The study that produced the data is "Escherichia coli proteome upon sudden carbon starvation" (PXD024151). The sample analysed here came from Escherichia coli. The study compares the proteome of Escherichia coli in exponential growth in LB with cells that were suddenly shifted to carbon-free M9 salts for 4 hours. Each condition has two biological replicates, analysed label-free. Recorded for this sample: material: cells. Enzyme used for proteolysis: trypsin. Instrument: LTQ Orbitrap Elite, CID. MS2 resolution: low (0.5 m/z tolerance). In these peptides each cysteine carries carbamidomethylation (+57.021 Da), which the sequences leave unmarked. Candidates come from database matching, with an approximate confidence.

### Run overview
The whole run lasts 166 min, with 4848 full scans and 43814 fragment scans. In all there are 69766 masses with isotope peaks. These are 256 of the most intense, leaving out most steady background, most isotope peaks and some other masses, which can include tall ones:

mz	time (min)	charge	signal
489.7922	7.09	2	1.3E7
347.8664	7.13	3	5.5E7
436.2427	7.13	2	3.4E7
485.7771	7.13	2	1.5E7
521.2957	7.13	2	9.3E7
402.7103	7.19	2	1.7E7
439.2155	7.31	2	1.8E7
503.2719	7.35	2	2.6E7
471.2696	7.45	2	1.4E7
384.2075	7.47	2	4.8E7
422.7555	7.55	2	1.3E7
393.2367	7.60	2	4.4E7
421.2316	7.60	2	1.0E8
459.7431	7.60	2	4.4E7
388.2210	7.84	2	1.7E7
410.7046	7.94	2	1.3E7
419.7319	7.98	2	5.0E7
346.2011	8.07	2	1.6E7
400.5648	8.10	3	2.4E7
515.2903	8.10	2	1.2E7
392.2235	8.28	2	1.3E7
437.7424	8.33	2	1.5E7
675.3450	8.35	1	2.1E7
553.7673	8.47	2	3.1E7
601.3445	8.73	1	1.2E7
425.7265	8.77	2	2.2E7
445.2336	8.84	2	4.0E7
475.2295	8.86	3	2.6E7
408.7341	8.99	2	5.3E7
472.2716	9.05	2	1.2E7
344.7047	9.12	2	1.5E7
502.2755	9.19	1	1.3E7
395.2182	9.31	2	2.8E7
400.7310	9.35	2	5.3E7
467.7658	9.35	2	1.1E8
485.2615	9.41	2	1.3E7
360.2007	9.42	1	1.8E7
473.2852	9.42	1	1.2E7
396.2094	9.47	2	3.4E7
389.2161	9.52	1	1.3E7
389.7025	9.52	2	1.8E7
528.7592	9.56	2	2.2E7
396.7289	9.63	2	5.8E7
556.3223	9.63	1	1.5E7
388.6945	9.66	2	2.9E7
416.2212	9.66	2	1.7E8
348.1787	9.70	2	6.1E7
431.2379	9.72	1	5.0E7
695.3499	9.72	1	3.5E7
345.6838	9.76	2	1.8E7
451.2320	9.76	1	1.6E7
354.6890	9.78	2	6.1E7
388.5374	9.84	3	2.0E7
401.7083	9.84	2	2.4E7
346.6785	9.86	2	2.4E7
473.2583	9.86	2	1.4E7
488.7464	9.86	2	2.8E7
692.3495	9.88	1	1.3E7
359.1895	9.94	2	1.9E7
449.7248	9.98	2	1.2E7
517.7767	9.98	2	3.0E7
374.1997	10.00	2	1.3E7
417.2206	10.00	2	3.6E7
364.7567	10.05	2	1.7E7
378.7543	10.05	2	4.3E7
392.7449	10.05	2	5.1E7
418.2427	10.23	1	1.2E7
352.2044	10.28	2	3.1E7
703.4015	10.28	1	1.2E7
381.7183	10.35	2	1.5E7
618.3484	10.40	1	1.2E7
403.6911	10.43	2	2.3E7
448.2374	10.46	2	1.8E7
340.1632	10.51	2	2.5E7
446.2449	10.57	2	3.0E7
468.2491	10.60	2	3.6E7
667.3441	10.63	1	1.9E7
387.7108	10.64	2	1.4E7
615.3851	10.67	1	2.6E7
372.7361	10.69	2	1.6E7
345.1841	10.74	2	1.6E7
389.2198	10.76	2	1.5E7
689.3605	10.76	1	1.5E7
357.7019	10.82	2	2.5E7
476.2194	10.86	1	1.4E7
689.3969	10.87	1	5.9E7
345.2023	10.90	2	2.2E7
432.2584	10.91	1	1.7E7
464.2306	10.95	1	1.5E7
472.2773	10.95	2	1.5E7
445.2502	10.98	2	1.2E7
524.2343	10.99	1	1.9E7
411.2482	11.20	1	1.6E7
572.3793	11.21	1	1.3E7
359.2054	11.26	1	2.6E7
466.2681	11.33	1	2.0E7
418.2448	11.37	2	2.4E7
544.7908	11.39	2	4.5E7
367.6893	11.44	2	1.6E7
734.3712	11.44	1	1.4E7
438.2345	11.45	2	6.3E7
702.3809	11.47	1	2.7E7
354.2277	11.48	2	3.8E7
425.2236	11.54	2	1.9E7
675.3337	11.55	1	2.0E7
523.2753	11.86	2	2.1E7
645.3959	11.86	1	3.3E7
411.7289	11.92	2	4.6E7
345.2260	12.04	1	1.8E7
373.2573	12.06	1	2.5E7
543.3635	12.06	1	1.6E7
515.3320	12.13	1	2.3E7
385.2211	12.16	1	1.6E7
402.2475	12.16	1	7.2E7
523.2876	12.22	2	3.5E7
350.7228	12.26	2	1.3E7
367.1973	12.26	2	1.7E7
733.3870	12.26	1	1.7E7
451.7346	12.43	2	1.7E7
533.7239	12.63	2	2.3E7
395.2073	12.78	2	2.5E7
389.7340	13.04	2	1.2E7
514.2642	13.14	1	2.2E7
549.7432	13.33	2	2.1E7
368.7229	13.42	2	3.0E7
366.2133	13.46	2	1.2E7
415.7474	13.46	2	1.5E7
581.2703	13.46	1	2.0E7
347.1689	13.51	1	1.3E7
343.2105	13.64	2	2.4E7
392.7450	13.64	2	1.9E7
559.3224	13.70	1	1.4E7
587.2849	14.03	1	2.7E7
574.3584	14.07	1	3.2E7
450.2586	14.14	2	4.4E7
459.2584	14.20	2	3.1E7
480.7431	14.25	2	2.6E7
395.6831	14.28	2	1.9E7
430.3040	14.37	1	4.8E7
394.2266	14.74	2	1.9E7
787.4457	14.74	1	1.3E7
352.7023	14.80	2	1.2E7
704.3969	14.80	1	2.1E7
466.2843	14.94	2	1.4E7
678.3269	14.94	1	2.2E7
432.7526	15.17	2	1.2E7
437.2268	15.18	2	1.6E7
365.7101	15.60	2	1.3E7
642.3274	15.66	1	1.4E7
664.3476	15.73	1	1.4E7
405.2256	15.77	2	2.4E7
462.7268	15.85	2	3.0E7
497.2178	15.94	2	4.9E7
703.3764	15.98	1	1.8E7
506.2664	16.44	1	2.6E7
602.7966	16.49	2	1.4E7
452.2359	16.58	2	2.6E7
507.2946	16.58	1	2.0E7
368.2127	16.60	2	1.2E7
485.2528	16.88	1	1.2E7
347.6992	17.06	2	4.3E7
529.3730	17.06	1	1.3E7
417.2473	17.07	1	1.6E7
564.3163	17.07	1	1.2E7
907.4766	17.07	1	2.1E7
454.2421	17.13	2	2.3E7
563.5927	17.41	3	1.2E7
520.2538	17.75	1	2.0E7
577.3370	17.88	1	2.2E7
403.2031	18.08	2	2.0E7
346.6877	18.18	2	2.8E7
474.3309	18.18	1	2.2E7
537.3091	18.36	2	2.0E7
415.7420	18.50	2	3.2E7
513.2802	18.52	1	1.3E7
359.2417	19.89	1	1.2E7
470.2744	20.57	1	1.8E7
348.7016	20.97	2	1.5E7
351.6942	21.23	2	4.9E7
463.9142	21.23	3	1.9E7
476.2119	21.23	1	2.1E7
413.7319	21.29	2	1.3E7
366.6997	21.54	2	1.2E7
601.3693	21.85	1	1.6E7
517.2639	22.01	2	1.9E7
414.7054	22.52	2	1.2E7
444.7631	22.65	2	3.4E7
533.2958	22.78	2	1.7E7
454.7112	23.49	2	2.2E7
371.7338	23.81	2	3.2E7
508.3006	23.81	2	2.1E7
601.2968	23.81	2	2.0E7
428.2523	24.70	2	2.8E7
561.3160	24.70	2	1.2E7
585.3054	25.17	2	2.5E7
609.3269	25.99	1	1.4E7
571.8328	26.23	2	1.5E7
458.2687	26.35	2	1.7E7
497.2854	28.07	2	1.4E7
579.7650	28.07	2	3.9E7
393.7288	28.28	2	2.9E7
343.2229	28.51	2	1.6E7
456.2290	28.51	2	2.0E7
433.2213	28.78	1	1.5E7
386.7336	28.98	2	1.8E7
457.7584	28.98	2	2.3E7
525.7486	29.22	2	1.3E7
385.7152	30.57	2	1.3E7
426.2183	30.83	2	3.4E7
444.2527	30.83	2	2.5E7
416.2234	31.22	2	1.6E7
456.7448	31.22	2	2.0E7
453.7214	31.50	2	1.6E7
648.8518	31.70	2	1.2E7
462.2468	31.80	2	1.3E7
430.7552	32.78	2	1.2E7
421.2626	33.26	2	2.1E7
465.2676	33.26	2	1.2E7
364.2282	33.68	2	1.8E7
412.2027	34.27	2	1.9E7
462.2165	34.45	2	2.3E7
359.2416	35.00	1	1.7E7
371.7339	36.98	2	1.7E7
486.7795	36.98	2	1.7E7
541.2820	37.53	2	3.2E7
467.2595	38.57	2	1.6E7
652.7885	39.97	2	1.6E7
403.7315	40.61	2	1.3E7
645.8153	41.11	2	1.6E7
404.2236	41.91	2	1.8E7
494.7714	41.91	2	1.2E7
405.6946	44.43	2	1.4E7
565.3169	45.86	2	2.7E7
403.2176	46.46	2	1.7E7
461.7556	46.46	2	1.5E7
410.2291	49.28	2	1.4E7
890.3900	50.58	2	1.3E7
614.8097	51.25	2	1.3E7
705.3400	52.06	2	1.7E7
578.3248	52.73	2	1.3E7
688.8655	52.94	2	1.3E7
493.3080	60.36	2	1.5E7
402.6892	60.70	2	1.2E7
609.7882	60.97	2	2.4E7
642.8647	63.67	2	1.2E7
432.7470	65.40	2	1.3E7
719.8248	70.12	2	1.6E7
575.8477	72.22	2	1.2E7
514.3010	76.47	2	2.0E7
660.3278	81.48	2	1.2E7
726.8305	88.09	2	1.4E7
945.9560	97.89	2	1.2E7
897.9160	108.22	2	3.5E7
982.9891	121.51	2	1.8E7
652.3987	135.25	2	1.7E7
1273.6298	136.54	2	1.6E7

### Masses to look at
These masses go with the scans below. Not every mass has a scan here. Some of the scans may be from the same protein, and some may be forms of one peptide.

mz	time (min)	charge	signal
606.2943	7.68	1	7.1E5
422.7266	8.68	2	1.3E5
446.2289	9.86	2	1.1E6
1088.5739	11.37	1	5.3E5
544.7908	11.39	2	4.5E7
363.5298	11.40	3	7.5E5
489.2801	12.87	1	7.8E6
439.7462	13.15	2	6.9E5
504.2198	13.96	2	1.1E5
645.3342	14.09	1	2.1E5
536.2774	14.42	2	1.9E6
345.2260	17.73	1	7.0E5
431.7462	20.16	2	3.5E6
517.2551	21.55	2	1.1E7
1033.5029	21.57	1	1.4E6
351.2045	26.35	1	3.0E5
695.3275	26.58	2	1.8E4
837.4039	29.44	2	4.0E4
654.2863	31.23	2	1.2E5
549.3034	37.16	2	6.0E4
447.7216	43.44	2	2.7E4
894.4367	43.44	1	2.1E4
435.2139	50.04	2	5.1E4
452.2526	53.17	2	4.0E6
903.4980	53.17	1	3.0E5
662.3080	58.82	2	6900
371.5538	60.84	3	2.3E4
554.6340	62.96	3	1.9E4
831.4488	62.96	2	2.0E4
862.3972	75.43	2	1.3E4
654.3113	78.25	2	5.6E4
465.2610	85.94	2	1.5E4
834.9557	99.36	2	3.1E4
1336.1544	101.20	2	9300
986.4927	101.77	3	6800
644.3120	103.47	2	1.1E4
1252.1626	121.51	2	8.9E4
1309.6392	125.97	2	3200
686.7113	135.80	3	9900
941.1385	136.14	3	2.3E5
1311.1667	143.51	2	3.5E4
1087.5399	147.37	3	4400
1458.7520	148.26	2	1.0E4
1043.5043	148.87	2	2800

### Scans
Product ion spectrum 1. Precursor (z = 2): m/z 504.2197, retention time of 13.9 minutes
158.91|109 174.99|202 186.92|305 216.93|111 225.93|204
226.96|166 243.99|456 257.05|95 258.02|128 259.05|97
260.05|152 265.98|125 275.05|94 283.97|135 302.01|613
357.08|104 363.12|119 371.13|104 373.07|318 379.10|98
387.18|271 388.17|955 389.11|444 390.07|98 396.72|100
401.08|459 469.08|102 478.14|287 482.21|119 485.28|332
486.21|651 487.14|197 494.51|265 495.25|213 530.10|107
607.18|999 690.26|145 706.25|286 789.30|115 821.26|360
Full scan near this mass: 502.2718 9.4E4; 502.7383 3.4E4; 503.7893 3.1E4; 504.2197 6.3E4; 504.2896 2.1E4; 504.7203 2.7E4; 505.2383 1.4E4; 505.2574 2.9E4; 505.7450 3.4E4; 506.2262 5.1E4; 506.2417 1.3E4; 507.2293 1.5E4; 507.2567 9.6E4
Assignment: DADVEDTSR
Confidence: firm
Peak labels: 158.91: a2, 174.99: y1, 186.92: b2, 283.97: b3-H2O, 302.01: b3, 363.12: y3, 401.08: b4, 478.14: y4, 495.25: p-H2O++, 530.10: b5, 607.18: y5, 706.25: y6, 821.26: y7

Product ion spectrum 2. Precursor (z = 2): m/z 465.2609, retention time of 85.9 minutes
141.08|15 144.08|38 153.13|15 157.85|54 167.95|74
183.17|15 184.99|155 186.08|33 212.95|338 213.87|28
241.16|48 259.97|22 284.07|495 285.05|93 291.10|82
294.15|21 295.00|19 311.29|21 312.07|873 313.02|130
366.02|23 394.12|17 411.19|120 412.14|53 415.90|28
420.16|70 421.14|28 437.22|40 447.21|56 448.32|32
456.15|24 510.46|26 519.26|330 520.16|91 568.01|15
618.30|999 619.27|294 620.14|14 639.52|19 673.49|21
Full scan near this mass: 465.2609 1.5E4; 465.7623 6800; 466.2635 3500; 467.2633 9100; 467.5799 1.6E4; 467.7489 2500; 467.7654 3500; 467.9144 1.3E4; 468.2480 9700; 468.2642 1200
Assignment: [Delta:H(2)C(2)]-VWVVEGSK
Confidence: tentative
Peak labels: 284.07: a2, 291.10: y3, 294.15: b2-H2O, 312.07: b2, 411.19: b3, 420.16: y4, 421.14: y4 isotope, 519.26: y5, 520.16: y5 isotope, 618.30: y6, 619.27: y6 isotope

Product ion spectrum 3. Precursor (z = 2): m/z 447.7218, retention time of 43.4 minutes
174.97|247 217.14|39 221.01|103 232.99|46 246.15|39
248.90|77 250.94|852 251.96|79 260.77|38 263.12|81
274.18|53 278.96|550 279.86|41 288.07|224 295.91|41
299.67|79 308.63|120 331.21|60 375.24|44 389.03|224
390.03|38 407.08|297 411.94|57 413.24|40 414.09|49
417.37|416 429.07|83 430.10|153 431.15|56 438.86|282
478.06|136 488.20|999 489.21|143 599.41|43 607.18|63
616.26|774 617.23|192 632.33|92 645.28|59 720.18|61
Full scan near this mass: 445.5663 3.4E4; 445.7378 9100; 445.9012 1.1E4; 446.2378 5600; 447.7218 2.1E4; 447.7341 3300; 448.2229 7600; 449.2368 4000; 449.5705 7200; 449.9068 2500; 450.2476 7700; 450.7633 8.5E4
Assignment: DYQAELR
Confidence: firm
Peak labels: 174.97: y1, 250.94: a2, 278.96: b2, 288.07: y2, 308.63: y5++, 389.03: b3-H2O, 407.08: b3, 438.86: p-H2O++, 478.06: b4, 488.20: y4, 489.21: y4 isotope, 607.18: b5, 616.26: y5, 617.23: y5 isotope, 720.18: b6

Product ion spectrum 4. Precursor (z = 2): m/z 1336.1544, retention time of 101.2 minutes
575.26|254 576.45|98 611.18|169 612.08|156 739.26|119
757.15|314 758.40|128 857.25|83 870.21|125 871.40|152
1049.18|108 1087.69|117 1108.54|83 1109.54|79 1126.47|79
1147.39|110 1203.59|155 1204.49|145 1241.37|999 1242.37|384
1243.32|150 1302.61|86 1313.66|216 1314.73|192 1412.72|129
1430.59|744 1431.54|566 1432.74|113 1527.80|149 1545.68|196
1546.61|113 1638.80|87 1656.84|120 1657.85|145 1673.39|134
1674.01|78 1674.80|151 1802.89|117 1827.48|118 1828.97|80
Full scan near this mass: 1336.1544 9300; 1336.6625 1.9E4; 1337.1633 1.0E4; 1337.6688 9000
Assignment: [Gln->pyro-Glu]-QLEQEQMKQDVPSFRPGDTVEVK
Confidence: good
Peak labels: 575.26: y5, 576.45: y5 isotope, 611.18: b5, 739.26: b6, 870.21: b7, 1108.54: b9-H2O, 1126.47: b9, 1147.39: y10, 1241.37: b10, 1242.37: b10 isotope, 1313.66: y12-H2O, 1314.73: y12-H2O isotope, 1412.72: y13-H2O, 1430.59: y13, 1431.54: y13 isotope, 1545.68: y14, 1546.61: y14 isotope

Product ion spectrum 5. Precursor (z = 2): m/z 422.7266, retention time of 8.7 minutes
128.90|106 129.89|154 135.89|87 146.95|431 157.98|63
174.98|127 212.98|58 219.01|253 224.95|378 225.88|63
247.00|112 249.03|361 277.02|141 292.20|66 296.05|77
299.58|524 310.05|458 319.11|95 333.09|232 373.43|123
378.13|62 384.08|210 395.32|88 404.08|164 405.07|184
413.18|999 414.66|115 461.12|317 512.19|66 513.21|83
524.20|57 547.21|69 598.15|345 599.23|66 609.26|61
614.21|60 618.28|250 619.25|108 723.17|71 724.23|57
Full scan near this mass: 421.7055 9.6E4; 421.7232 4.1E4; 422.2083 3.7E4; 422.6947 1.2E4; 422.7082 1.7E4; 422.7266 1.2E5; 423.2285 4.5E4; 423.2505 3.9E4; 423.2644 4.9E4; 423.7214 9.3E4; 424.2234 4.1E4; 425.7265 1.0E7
Assignment: VFHQGTR
Confidence: firm
Peak labels: 157.98: y1-NH3, 174.98: y1, 219.01: a2, 247.00: b2, 299.58: y5++, 333.09: y3, 384.08: b3, 461.12: y4, 512.19: b4, 598.15: y5, 599.23: y5 isotope

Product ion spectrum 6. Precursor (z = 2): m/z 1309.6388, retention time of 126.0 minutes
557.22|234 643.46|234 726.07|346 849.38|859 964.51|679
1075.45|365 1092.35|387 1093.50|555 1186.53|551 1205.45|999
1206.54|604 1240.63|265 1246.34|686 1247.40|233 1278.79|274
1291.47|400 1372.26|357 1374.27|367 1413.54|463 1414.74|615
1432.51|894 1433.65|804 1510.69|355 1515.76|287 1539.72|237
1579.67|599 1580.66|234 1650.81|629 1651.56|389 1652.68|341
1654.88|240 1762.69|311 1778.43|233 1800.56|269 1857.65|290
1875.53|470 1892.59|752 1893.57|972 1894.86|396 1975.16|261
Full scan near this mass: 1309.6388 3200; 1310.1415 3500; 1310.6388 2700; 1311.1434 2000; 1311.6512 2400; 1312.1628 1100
Assignment: AEGQQLVNQAM[Oxidation]GGILQDSINEMGAK
Confidence: good
Peak labels: 726.07: b7, 849.38: y8, 964.51: y9, 1092.35: y10, 1186.53: b11, 1205.45: y11, 1206.54: y11 isotope, 1413.54: b14, 1432.51: y14, 1433.65: y14 isotope, 1579.67: y15, 1580.66: y15 isotope, 1650.81: y16, 1654.88: b16, 1778.43: y17, 1892.59: y18, 1893.57: y18 isotope

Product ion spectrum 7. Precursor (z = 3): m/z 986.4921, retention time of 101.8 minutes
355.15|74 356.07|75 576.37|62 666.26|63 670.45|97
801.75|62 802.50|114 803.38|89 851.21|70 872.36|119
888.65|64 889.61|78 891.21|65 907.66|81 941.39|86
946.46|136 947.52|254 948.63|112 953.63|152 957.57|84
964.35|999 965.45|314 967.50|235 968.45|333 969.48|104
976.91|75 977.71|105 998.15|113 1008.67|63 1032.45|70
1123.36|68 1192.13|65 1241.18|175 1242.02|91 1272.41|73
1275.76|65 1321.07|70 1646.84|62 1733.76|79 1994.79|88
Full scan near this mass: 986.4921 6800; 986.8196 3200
Assignment: none found

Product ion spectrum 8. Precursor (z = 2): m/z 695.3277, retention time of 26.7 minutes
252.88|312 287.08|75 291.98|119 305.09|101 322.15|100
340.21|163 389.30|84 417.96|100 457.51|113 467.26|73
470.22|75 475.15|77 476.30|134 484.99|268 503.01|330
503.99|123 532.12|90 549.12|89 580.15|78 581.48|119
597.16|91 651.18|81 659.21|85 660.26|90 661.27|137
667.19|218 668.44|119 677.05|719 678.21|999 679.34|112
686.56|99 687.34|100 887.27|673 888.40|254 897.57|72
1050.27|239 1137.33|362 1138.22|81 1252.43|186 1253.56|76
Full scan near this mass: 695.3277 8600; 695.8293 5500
Assignment: HDSYPSNLSGGQK
Confidence: firm
Peak labels: 252.88: b2, 322.15: b3-H2O, 340.21: b3, 389.30: y4, 457.51: b8++, 475.15: a4, 476.30: y5, 484.99: b4-H2O, 503.01: b4, 503.99: b4 isotope, 659.21: a6, 887.27: y9, 888.40: y9 isotope, 1050.27: y10, 1137.33: y11, 1138.22: y11 isotope, 1252.43: y12, 1253.56: y12 isotope

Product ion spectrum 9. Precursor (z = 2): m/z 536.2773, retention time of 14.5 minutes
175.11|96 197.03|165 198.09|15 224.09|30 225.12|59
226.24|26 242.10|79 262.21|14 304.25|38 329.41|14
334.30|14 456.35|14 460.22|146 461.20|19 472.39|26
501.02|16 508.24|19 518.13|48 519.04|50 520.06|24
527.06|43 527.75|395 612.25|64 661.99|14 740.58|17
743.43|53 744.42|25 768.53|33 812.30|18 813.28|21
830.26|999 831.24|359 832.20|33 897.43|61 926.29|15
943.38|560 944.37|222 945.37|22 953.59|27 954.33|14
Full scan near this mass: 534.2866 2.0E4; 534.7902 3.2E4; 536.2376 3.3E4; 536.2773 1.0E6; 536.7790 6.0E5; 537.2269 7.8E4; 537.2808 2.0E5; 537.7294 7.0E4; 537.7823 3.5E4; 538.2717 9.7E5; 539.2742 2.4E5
Assignment: KISN[Ammonia-loss]GEGVER
Confidence: fair
Peak labels: 175.11: y1, 224.09: b2-H2O, 225.12: b2-NH3, 242.10: b2, 304.25: y2, 460.22: y4, 461.20: y4 isotope, 472.39: y9++, 612.25: b6, 743.43: y7, 744.42: y7 isotope, 768.53: b8, 813.28: y8-NH3, 830.26: y8, 831.24: y8 isotope, 897.43: b9, 943.38: y9, 944.37: y9 isotope

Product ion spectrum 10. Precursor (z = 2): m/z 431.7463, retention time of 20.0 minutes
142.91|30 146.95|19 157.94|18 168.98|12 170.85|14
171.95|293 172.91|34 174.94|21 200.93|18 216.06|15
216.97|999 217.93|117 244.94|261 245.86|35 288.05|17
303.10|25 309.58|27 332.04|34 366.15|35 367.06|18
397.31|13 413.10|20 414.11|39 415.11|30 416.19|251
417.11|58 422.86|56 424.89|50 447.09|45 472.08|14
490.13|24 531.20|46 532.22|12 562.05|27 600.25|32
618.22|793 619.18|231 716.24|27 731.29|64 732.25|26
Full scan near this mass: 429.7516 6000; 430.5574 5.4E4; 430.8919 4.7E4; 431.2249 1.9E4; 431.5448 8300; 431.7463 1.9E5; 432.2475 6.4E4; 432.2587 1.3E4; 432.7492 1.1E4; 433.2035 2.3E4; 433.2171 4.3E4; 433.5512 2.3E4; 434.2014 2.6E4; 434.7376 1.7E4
Assignment: MISDIRK
Confidence: firm
Peak labels: 146.95: y1, 216.97: a2, 244.94: b2, 303.10: y2, 309.58: y5++, 332.04: b3, 366.15: y6++, 416.19: y3, 417.11: y3 isotope, 447.09: b4, 531.20: y4, 532.22: y4 isotope, 600.25: y5-H2O, 618.22: y5, 619.18: y5 isotope, 716.24: b6, 731.29: y6, 732.25: y6 isotope

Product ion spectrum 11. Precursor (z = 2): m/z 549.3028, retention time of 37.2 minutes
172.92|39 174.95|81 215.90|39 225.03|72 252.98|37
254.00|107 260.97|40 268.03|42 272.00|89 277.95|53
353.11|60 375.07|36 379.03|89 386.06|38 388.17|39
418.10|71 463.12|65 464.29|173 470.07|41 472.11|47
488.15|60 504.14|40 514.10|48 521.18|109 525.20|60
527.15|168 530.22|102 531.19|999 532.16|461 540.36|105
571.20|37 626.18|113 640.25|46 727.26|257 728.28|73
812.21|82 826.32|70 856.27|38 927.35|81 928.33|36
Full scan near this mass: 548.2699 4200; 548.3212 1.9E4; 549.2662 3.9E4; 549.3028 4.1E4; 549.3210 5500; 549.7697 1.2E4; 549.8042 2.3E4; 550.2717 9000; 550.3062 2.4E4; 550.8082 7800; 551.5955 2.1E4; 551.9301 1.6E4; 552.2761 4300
Assignment: GITVSDHGAIK
Confidence: firm
Peak labels: 254.00: b3-H2O, 272.00: b3, 353.11: b4-H2O, 388.17: y4, 464.29: y9++, 521.18: y10++, 525.20: y5, 540.36: p-H2O++, 640.25: y6, 727.26: y7, 728.28: y7 isotope, 826.32: y8, 927.35: y9, 928.33: y9 isotope

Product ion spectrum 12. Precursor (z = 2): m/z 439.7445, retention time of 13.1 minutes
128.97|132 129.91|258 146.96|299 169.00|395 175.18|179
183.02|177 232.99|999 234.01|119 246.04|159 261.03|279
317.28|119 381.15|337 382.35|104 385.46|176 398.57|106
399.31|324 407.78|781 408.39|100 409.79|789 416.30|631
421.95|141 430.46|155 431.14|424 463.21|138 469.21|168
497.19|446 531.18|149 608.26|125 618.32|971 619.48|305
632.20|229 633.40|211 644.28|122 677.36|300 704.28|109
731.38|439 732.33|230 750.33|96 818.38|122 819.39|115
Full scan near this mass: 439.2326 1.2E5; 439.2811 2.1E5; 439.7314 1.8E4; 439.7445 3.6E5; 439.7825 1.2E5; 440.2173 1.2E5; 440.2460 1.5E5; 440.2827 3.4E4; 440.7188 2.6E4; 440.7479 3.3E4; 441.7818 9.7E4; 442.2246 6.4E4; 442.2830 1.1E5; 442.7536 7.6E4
Compared with scan 10, this peptide measures about 16.00 Da heavier. Recurring here: scan 10's y1, y3, y4, y5 and y6. Moved by the same mass: that scan's b2 to 261.03, b4 to 463.21, b6 to 732.33.
Assignment: M[Oxidation]ISDIRK
Confidence: firm
Peak labels: 128.97: y1-H2O, 146.96: y1, 232.99: a2, 261.03: b2, 416.30: y3, 431.14: p-H2O++, 463.21: b4, 531.18: y4, 618.32: y5, 619.48: y5 isotope, 704.28: a6, 731.38: y6, 732.33: b6

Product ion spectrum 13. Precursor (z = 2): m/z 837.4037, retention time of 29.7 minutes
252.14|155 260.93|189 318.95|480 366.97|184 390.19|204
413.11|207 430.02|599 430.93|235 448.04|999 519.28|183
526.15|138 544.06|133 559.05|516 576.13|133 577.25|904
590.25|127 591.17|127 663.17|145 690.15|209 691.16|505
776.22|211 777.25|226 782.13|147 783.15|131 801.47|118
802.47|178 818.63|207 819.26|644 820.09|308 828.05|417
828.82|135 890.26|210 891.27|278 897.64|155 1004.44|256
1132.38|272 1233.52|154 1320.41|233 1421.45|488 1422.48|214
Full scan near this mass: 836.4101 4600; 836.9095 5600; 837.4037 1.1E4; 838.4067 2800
Assignment: unassigned

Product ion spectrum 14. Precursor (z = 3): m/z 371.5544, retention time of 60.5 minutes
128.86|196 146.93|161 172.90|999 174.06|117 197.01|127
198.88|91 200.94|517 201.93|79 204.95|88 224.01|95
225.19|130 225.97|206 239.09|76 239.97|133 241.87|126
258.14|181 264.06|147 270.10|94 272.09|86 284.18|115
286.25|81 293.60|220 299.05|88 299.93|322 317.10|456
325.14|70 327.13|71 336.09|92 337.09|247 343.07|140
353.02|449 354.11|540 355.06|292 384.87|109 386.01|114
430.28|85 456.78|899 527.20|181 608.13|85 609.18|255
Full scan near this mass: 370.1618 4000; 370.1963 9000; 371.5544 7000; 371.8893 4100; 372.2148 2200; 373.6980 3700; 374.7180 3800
Assignment: SLNRDPLGLK
Confidence: firm
Peak labels: 146.93: y1, 172.90: a2, 200.94: b2, 264.06: y5++, 293.60: b5++, 317.10: y3, 430.28: y4, 456.78: y8++, 527.20: y5

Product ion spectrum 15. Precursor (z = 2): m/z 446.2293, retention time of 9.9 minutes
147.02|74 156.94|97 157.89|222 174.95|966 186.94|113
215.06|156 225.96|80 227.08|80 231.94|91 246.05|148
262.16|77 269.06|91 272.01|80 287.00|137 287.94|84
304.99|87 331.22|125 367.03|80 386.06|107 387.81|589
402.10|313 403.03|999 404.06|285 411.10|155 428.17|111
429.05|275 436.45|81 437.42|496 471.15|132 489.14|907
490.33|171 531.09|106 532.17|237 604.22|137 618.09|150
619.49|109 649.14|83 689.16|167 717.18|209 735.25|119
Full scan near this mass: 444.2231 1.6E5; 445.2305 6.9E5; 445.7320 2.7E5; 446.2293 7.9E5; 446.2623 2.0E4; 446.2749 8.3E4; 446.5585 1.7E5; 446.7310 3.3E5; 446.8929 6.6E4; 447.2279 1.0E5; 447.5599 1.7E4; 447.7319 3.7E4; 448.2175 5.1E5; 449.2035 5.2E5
Assignment: RMDQSVR
Confidence: firm
Peak labels: 156.94: y1-H2O, 174.95: y1, 386.06: b3-NH3, 403.03: b3, 404.06: b3 isotope, 437.42: p-H2O++, 471.15: y4-H2O, 489.14: y4, 490.33: y4 isotope, 531.09: b4, 604.22: y5, 618.09: b5, 717.18: b6, 735.25: y6

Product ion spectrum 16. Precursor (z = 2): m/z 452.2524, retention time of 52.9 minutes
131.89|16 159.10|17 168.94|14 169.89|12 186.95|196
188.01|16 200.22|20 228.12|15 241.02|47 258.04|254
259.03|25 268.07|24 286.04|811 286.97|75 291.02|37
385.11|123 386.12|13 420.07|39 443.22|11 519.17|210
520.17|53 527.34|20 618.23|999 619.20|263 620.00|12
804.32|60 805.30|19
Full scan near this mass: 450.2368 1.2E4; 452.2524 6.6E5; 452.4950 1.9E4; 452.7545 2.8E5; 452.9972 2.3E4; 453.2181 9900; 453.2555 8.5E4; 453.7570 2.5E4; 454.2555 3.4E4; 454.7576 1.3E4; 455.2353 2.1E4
Assignment: VWVVEGSK
Confidence: firm
Peak labels: 258.04: a2, 268.07: b2-H2O, 286.04: b2, 291.02: y3, 385.11: b3, 386.12: b3 isotope, 420.07: y4, 519.17: y5, 520.17: y5 isotope, 618.23: y6, 619.20: y6 isotope, 804.32: y7, 805.30: y7 isotope

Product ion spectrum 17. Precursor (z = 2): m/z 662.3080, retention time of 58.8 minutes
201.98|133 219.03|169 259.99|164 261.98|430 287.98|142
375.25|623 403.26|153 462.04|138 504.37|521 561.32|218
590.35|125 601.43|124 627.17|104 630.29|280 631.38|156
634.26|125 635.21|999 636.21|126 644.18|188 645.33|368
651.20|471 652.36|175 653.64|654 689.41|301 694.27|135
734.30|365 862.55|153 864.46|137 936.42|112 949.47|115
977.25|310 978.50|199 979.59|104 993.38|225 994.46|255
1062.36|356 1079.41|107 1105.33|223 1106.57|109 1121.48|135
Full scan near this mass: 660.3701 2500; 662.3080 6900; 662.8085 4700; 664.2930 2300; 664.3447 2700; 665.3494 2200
Assignment: AM[Oxidation]QDQVMELSR
Confidence: firm
Peak labels: 219.03: b2, 261.98: y2, 375.25: y3, 462.04: b4, 504.37: y4, 590.35: b5, 635.21: y5, 636.21: y5 isotope, 653.64: p-H2O++, 689.41: b6, 734.30: y6, 862.55: y7, 949.47: b8, 977.25: y8, 1062.36: b9, 1105.33: y9

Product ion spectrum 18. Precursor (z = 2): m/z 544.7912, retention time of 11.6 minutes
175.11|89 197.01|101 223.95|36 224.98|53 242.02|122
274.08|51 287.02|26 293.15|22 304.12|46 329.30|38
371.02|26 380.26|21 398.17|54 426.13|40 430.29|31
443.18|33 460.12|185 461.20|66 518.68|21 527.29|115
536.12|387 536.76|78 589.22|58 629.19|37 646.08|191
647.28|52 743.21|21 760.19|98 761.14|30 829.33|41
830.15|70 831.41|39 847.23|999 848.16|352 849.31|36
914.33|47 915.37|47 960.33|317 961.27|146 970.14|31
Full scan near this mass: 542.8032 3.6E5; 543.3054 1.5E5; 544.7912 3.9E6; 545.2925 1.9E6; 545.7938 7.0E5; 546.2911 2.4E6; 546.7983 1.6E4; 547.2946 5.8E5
Assignment: KISNGEGVER
Confidence: firm
Peak labels: 175.11: y1, 223.95: b2-H2O, 224.98: b2-NH3, 242.02: b2, 287.02: y2-NH3, 304.12: y2, 426.13: b4-NH3, 443.18: b4, 460.12: y4, 461.20: y4 isotope, 536.12: p-H2O++, 589.22: y5, 646.08: y6, 647.28: y6 isotope, 743.21: y7-NH3, 760.19: y7, 761.14: y7 isotope, 829.33: y8-H2O, 830.15: y8-NH3, 847.23: y8, 848.16: y8 isotope, 914.33: b9, 960.33: y9, 961.27: y9 isotope

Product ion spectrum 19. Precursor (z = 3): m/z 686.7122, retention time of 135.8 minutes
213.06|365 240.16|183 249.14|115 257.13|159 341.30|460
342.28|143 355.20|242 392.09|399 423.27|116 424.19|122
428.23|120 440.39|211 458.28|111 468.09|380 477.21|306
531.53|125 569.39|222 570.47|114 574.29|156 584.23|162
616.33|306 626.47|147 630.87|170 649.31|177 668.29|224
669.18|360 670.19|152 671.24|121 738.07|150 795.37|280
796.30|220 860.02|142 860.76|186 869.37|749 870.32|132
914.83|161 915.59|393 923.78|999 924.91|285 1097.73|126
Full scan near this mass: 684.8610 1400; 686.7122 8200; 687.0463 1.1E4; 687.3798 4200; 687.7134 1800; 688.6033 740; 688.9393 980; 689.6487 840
Assignment: LVQQDLTDTLATLDKIDR
Confidence: good
Peak labels: 213.06: b2, 341.30: b3, 531.53: y4, 584.23: b5, 616.33: y16+++, 630.87: y11++, 649.31: y17+++, 738.07: y13++, 795.37: y14++, 923.78: y16++

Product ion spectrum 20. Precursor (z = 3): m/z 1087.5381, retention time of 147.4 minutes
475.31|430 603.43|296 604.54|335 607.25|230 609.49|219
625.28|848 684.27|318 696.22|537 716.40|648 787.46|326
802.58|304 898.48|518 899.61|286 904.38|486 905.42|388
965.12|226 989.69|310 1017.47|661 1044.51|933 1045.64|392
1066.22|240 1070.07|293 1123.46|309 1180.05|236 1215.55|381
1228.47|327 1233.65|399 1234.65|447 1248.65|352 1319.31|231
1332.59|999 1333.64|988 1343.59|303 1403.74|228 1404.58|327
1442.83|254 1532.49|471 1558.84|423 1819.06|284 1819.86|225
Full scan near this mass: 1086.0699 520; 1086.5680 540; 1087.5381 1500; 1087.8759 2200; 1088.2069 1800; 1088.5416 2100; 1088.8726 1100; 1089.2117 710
Assignment: [Gln->pyro-Glu]-QVIDDAAAHLSEVAQGDDVDAIEQAIKNVDK
Confidence: firm
Peak labels: 475.31: y4, 603.43: y5, 607.25: b6-H2O, 625.28: b6, 696.22: b7, 716.40: y6, 787.46: y7, 898.48: y8-NH3, 899.61: y8-NH3 isotope, 904.38: b9, 965.12: y18++, 1017.47: b10, 1044.51: y9, 1045.64: y9 isotope, 1070.07: y20-H2O++, 1215.55: b12-H2O, 1228.47: y11 or b24-H2O++, 1233.65: b12, 1332.59: b13, 1333.64: b13 isotope, 1343.59: y12, 1403.74: b14, 1442.83: y13

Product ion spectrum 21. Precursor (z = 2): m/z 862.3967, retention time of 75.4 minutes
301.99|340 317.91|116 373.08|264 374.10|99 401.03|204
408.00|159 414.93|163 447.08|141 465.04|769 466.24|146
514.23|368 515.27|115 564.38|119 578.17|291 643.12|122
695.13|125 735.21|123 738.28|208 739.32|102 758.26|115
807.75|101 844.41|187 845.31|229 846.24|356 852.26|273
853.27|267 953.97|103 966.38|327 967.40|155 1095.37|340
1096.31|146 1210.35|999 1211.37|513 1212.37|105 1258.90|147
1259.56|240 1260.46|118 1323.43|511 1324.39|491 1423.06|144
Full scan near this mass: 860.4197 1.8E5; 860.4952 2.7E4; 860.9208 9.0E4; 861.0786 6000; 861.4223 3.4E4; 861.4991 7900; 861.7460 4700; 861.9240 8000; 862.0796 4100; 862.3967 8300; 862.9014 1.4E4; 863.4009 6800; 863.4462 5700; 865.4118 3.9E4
Assignment: MVAVIDENNCIGCTK
Confidence: firm
Peak labels: 301.99: b3, 373.08: a4, 401.03: b4, 408.00: y3, 447.08: y4-H2O, 465.04: y4, 514.23: b5, 515.27: b5 isotope, 578.17: y5, 738.28: y6, 739.32: y6 isotope, 758.26: b7, 852.26: y7, 966.38: y8, 967.40: y8 isotope, 1095.37: y9, 1096.31: y9 isotope, 1210.35: y10, 1211.37: y10 isotope, 1259.56: b11, 1260.46: b11 isotope, 1323.43: y11, 1324.39: y11 isotope

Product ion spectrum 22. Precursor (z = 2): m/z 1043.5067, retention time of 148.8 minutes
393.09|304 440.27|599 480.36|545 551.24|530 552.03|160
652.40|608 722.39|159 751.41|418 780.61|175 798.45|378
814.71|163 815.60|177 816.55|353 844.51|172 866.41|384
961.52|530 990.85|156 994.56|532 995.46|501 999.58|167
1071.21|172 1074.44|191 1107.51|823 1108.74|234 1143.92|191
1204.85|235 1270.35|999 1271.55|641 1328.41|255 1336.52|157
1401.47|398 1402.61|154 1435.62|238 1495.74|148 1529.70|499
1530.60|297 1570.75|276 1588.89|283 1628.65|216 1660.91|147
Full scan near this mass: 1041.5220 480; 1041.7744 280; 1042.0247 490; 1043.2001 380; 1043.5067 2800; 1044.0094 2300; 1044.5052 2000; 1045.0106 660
Assignment: EGATVVQMYLQDVTASMSR
Confidence: firm
Peak labels: 393.09: y3, 440.27: b5-H2O, 480.36: y4, 551.24: y5, 652.40: y6, 751.41: y7, 798.45: b8-H2O, 814.71: y14++, 816.55: b8, 866.41: y8, 961.52: b9-H2O, 994.56: y9, 1074.44: b10-H2O, 1107.51: y10, 1270.35: y11, 1401.47: y12, 1402.61: y12 isotope, 1529.70: y13, 1530.60: y13 isotope, 1588.89: b15-H2O, 1628.65: y14

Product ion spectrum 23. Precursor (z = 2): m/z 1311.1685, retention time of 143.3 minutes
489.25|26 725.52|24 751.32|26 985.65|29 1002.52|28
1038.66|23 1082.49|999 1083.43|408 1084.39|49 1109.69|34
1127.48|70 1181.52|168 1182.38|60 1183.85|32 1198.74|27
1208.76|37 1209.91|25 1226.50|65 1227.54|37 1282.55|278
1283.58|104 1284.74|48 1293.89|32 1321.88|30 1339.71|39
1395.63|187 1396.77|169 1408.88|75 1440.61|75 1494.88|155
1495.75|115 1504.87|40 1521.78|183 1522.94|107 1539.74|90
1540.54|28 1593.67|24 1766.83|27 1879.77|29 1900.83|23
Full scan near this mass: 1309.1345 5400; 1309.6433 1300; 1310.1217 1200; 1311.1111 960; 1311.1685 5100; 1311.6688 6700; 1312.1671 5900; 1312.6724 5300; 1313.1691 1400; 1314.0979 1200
Assignment: ATEALAGELDGVVITVPAYFDDAQR
Confidence: good
Peak labels: 489.25: y4, 751.32: y6, 1082.49: y9, 1083.43: y9 isotope, 1127.48: b12, 1181.52: y10, 1182.38: y10 isotope, 1226.50: b13, 1227.54: b13 isotope, 1282.55: y11, 1283.58: y11 isotope, 1339.71: b14, 1395.63: y12, 1396.77: y12 isotope, 1440.61: b15, 1494.88: y13, 1495.75: y13 isotope, 1521.78: b16-H2O, 1522.94: b16-H2O isotope, 1539.74: b16, 1540.54: b16 isotope, 1593.67: y14

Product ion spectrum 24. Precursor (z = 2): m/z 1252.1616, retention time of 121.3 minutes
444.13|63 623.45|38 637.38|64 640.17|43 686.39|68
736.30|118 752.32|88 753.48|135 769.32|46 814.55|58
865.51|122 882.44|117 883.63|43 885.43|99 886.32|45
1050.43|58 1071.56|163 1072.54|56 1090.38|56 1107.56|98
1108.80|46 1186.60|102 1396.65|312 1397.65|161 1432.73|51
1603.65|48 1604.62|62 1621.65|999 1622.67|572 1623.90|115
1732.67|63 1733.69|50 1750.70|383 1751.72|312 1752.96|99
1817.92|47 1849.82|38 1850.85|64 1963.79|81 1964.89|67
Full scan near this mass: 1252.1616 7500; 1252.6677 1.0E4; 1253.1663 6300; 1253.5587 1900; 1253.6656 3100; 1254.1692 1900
Assignment: IAELLNVEPQPLDGEAQELTPAR
Confidence: tentative
Close rivals: IAELLNVEPQPLDGEAQEITPAR - tentative
Leucine and isoleucine cannot be told apart here.
Peak labels (best match): 444.13: y4, 637.38: b6-NH3, 686.39: y6, 736.30: b7-NH3, 753.48: b7, 814.55: y7, 865.51: b8-NH3, 882.44: b8, 883.63: b8 isotope, 885.43: y8, 886.32: y8 isotope, 1071.56: y10, 1072.54: y10 isotope, 1090.38: b10-NH3, 1107.56: b10, 1186.60: y11 or b11-H2O, 1396.65: y13, 1397.65: y13 isotope, 1432.73: b13, 1603.65: y15-H2O, 1604.62: y15-NH3, 1621.65: y15, 1622.67: y15 isotope, 1732.67: y16-H2O, 1750.70: y16, 1751.72: y16 isotope, 1817.92: b17, 1849.82: y17, 1963.79: y18, 1964.89: y18 isotope

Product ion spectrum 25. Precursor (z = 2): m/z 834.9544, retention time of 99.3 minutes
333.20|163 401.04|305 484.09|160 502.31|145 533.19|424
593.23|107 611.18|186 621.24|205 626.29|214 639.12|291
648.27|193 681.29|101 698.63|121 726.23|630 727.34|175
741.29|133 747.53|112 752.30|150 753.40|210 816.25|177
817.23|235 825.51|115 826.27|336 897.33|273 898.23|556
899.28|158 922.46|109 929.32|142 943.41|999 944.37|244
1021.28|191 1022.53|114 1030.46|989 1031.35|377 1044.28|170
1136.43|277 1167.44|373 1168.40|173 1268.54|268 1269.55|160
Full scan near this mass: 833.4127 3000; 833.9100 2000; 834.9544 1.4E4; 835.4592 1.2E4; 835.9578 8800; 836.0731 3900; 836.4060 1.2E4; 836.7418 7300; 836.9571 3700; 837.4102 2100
Assignment: [Delta:H(2)C(2)]-VFQTHSPVVDSISVK
Confidence: good
Peak labels: 333.20: y3, 401.04: b3, 484.09: b4-H2O, 502.31: b4 or b9-H2O++, 533.19: y5, 611.18: a5, 621.24: b5-H2O, 639.12: b5, 648.27: y6, 726.23: b6, 727.34: b6 isotope, 826.27: p-H2O++, 922.46: b8, 943.41: y9, 944.37: y9 isotope, 1021.28: b9, 1030.46: y10, 1031.35: y10 isotope, 1136.43: b10, 1167.44: y11, 1168.40: y11 isotope, 1268.54: y12, 1269.55: y12 isotope

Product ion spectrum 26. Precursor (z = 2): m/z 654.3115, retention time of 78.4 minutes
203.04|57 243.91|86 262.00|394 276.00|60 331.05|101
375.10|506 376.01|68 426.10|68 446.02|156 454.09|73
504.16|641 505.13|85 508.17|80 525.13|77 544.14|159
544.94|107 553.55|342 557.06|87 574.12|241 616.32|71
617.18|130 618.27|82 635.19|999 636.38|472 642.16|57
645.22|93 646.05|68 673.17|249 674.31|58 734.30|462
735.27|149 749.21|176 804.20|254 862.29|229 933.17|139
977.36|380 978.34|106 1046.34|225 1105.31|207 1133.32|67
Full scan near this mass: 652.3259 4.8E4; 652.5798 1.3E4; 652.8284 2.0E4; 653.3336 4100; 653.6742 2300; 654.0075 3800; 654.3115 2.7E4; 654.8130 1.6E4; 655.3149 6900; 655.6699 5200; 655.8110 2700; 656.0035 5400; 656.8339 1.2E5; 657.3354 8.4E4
Relative to scan 17, this peptide measures about 15.99 Da lighter. The peaks in common include that scan's y2, y3, y4, y5, y6, y7, y8 and y9. Moved by the same mass: scan 17's b2 to 203.04, b4 to 446.02, b5 to 574.12, b6 to 673.17, b8 to 933.17.
Assignment: AMQDQVMELSR
Confidence: firm
Peak labels: 203.04: b2, 262.00: y2, 331.05: b3, 375.10: y3, 376.01: y3 isotope, 446.02: b4, 504.16: y4, 505.13: y4 isotope, 544.14: y9-H2O++, 553.55: y9++, 557.06: b5-NH3, 574.12: b5, 617.18: y5-H2O, 635.19: y5, 636.38: y5 isotope, 673.17: b6, 674.31: b6 isotope, 734.30: y6, 735.27: y6 isotope, 804.20: b7, 862.29: y7, 933.17: b8, 977.36: y8, 978.34: y8 isotope, 1046.34: b9, 1105.31: y9, 1133.32: b10

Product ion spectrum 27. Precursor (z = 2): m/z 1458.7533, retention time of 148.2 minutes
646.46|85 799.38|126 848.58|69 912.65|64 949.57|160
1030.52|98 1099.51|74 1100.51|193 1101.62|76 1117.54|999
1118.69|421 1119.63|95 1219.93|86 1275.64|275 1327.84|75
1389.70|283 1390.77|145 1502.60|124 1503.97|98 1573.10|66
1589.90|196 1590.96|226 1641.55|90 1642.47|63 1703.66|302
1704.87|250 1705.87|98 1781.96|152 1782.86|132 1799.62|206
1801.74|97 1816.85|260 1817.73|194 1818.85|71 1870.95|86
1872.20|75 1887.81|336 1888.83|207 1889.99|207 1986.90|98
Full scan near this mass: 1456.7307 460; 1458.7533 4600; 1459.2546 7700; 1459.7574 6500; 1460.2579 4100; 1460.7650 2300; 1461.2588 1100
Assignment: AGLDAGSGAVMVALNSLNGTPATSDSWLLK
Confidence: good
Peak labels: 646.46: y5, 799.38: b10, 848.58: y7, 912.65: b11-H2O, 949.57: y8, 1099.51: y10-H2O, 1100.51: b13, 1101.62: b13 isotope, 1117.54: y10, 1118.69: y10 isotope, 1275.64: y12, 1327.84: b15, 1389.70: y13, 1390.77: y13 isotope, 1502.60: y14, 1589.90: y15, 1590.96: y15 isotope, 1641.55: b18, 1642.47: b18 isotope, 1703.66: y16, 1781.96: b20-H2O, 1799.62: b20, 1816.85: y17, 1817.73: y17 isotope, 1870.95: y18-NH3, 1887.81: y18, 1888.83: y18 isotope, 1986.90: y19

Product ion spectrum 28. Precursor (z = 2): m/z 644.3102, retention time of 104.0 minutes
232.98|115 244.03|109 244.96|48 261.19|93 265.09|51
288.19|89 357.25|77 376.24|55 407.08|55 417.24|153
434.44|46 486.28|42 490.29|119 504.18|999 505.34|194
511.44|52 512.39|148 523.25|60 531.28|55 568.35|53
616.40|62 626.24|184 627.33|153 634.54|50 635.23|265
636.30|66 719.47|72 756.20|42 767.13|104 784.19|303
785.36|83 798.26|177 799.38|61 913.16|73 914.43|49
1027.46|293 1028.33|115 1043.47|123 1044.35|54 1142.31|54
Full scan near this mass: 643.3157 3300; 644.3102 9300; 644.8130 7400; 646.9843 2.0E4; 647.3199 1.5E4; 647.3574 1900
Assignment: LFNDYMPPYK
Confidence: firm
Peak labels: 232.98: a2, 261.19: b2, 357.25: b3-H2O, 407.08: y3, 486.28: y4-H2O, 490.29: b4, 504.18: y4, 505.34: y4 isotope, 756.20: a6, 767.13: b6-NH3, 784.19: b6, 785.36: b6 isotope, 798.26: y6, 799.38: y6 isotope, 913.16: y7, 1027.46: y8, 1028.33: y8 isotope

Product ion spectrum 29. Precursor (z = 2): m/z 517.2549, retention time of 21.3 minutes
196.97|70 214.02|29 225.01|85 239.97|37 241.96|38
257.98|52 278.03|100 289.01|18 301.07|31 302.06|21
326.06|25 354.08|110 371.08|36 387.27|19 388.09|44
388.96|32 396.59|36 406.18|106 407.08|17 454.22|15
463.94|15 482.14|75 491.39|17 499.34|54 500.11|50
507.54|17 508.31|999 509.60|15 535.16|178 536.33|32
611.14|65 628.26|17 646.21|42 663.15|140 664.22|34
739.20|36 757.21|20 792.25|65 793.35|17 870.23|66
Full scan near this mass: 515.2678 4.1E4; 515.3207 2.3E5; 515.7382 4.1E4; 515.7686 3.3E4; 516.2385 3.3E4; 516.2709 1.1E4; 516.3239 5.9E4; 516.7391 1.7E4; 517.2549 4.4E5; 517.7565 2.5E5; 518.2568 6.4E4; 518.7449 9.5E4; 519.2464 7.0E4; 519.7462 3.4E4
Assignment: QLEQEQMK
Confidence: firm
Peak labels: 214.02: a2, 225.01: b2-NH3, 241.96: b2, 278.03: y2, 354.08: b3-NH3, 371.08: b3, 388.09: y3-H2O, 396.59: y6++, 406.18: y3, 407.08: y3 isotope, 482.14: b4-NH3, 508.31: p-H2O++, 535.16: y4, 536.33: y4 isotope, 611.14: b5-NH3, 628.26: b5, 646.21: y5-NH3, 663.15: y5, 664.22: y5 isotope, 739.20: b6-NH3, 792.25: y6, 793.35: y6 isotope, 870.23: b7-NH3

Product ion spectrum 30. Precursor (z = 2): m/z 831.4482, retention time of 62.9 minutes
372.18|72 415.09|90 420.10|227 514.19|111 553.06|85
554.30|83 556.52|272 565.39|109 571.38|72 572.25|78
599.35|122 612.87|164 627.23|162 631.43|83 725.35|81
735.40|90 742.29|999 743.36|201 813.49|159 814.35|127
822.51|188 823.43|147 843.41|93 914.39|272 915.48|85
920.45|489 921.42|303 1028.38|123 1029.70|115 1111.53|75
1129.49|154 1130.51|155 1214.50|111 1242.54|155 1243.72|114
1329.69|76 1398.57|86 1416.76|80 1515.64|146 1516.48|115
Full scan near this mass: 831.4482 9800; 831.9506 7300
Assignment: RTNAALDTANTISSVK
Confidence: firm
Peak labels: 372.18: b3, 415.09: a4, 420.10: y4, 514.19: b5, 565.39: b11++, 599.35: a6, 627.23: b6, 725.35: b7-NH3, 742.29: b7, 743.36: b7 isotope, 822.51: p-H2O++, 843.41: b8, 914.39: b9, 915.48: b9 isotope, 920.45: y9, 921.42: y9 isotope, 1028.38: b10, 1111.53: b11-H2O, 1129.49: b11, 1130.51: y11-H2O, 1242.54: b12, 1243.72: b12 isotope, 1329.69: b13, 1398.57: b14-H2O, 1416.76: b14, 1515.64: b15, 1516.48: b15 isotope

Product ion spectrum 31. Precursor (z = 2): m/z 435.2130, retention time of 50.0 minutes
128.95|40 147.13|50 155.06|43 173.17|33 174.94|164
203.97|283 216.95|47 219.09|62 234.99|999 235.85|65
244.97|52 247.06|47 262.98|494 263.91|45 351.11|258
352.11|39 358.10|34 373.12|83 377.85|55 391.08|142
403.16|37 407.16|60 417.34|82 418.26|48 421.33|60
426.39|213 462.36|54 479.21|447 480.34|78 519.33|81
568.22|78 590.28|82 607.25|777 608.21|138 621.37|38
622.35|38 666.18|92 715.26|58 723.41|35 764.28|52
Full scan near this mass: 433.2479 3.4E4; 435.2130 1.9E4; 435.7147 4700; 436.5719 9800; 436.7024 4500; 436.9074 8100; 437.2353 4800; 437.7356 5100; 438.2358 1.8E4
Assignment: DFQQFGK
Confidence: firm
Peak labels: 128.95: y1-H2O, 147.13: y1, 203.97: y2, 234.99: a2, 244.97: b2-H2O, 262.98: b2, 351.11: y3, 352.11: y3 isotope, 373.12: b3-H2O, 391.08: b3, 426.39: p-H2O++, 479.21: y4, 480.34: y4 isotope, 519.33: b4, 590.28: y5-NH3, 607.25: y5, 608.21: y5 isotope, 666.18: b5

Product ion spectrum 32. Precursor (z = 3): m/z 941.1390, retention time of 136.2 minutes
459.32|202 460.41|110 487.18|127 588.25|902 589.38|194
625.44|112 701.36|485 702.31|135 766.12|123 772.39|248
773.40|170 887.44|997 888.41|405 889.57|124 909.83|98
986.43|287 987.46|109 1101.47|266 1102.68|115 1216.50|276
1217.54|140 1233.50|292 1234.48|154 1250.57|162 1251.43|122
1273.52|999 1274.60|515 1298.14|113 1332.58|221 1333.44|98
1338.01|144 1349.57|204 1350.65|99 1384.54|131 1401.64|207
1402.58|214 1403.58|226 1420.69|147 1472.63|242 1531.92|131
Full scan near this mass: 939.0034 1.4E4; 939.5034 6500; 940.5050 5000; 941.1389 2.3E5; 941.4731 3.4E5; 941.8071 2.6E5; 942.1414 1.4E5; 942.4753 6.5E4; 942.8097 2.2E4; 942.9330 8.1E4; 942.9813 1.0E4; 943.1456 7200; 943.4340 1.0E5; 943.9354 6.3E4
Assignment: QVIDDAAAHLSEVAQGDDVDAIEQAIK
Confidence: firm
Peak labels: 459.32: y4, 588.25: y5, 589.38: y5 isotope, 701.36: y6, 702.31: y6 isotope, 772.39: y7, 887.44: y8, 888.41: y8 isotope, 909.83: b18-NH3++ or b18-H2O++, 986.43: y9, 987.46: y9 isotope, 1101.47: y10, 1216.50: y11, 1217.54: y11 isotope, 1233.50: b12-NH3, 1234.48: b12-NH3 isotope, 1250.57: b12, 1251.43: b12 isotope, 1273.52: y12, 1274.60: y12 isotope, 1332.58: b13-NH3, 1333.44: b13-NH3 isotope, 1338.01: b26++ or y26-H2O++, 1349.57: b13, 1350.65: b13 isotope, 1401.64: y13, 1403.58: b14-NH3, 1420.69: b14, 1472.63: y14

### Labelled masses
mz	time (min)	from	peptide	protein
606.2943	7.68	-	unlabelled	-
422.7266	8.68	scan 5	VFHQGTR	metN
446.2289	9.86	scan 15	RMDQSVR	hscA
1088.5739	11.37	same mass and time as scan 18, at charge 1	KISNGEGVER	rplS
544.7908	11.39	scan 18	KISNGEGVER	rplS
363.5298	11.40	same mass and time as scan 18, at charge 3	KISNGEGVER	rplS
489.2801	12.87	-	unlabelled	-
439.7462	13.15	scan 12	M[Oxidation]ISDIRK	frr
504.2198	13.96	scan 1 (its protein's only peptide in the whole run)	DADVEDTSR	wbbH (rests on one peptide)
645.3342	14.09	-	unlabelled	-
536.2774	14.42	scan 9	KISN[Ammonia-loss]GEGVER (uncertain)	rplS, if the peptide is right
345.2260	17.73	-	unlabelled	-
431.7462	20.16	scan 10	MISDIRK	frr
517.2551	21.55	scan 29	QLEQEQMK	rplS
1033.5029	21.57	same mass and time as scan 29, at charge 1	QLEQEQMK	rplS
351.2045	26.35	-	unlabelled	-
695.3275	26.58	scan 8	HDSYPSNLSGGQK	metN
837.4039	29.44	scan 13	unlabelled	-
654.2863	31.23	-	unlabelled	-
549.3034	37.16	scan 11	GITVSDHGAIK	bglX
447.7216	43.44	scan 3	DYQAELR	yggN
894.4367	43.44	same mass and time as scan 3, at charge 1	DYQAELR	yggN
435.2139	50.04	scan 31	DFQQFGK	yggN
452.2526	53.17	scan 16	VWVVEGSK	rplS
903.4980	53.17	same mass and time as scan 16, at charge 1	VWVVEGSK	rplS
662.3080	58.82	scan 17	AM[Oxidation]QDQVMELSR	bglX
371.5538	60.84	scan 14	SLNRDPLGLK	queF
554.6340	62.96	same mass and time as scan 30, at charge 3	RTNAALDTANTISSVK	hscA
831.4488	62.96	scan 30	RTNAALDTANTISSVK	hscA
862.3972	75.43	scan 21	MVAVIDENNCIGCTK	rsxB
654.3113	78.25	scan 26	AMQDQVMELSR	bglX
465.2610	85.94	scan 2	[Delta:H(2)C(2)]-VWVVEGSK (uncertain)	rplS, if the peptide is right
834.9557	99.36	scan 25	[Delta:H(2)C(2)]-VFQTHSPVVDSISVK	rplS
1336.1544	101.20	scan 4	[Gln->pyro-Glu]-QLEQEQMKQDVPSFRPGDTVEVK	rplS
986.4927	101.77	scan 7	unlabelled	-
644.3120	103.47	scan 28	LFNDYMPPYK	bglX
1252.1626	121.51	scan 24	IAELLNVEPQPLDGEAQELTPAR (I or L uncertain)	rsxB
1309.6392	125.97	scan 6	AEGQQLVNQAM[Oxidation]GGILQDSINEMGAK	yggN
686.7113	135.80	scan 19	LVQQDLTDTLATLDKIDR	mscK
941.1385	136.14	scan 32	QVIDDAAAHLSEVAQGDDVDAIEQAIK	hscA
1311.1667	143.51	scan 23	ATEALAGELDGVVITVPAYFDDAQR	hscA
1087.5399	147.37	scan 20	[Gln->pyro-Glu]-QVIDDAAAHLSEVAQGDDVDAIEQAIKNVDK	hscA
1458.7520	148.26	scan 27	AGLDAGSGAVMVALNSLNGTPATSDSWLLK	bglX
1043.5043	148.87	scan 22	EGATVVQMYLQDVTASMSR	bglX

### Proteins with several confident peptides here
- Scans 3, 6 and 31: 3 peptides of Uncharacterized protein YggN (yggN, P0ADT1). These scans cover residues 75-81, 154-178 and 212-218 of its 239 residues.
- Scans 4, 16, 18, 25 and 29: 5 peptides of Large ribosomal subunit protein bL19 (rplS, P0A7K8). These scans cover residues 7-37 and 63-87 of its 115 residues. Scans 2 and 9 may belong here too.
- Scans 5 and 8: 2 peptides of Methionine import ATP-binding protein MetN (metN, P30750). These scans cover residues 10-16 and 134-146 of its 343 residues.
- Scans 11, 17, 22, 26, 27 and 28: 5 peptides of Periplasmic beta-glucosidase (bglX, P33363). These scans cover residues 91-101, 232-271, 282-292 and 682-700 of its 765 residues.
- Scans 15, 20, 23, 30 and 32: 5 peptides of Chaperone protein HscA (hscA, P0A6Z2). These scans cover residues 71-86, 141-165, 560-590 and 599-605 of its 616 residues.
- Scans 21 and 24: 2 peptides of Ion-translocating oxidoreductase complex subunit B (rsxB, P58323). These scans cover residues 85-122 of its 192 residues.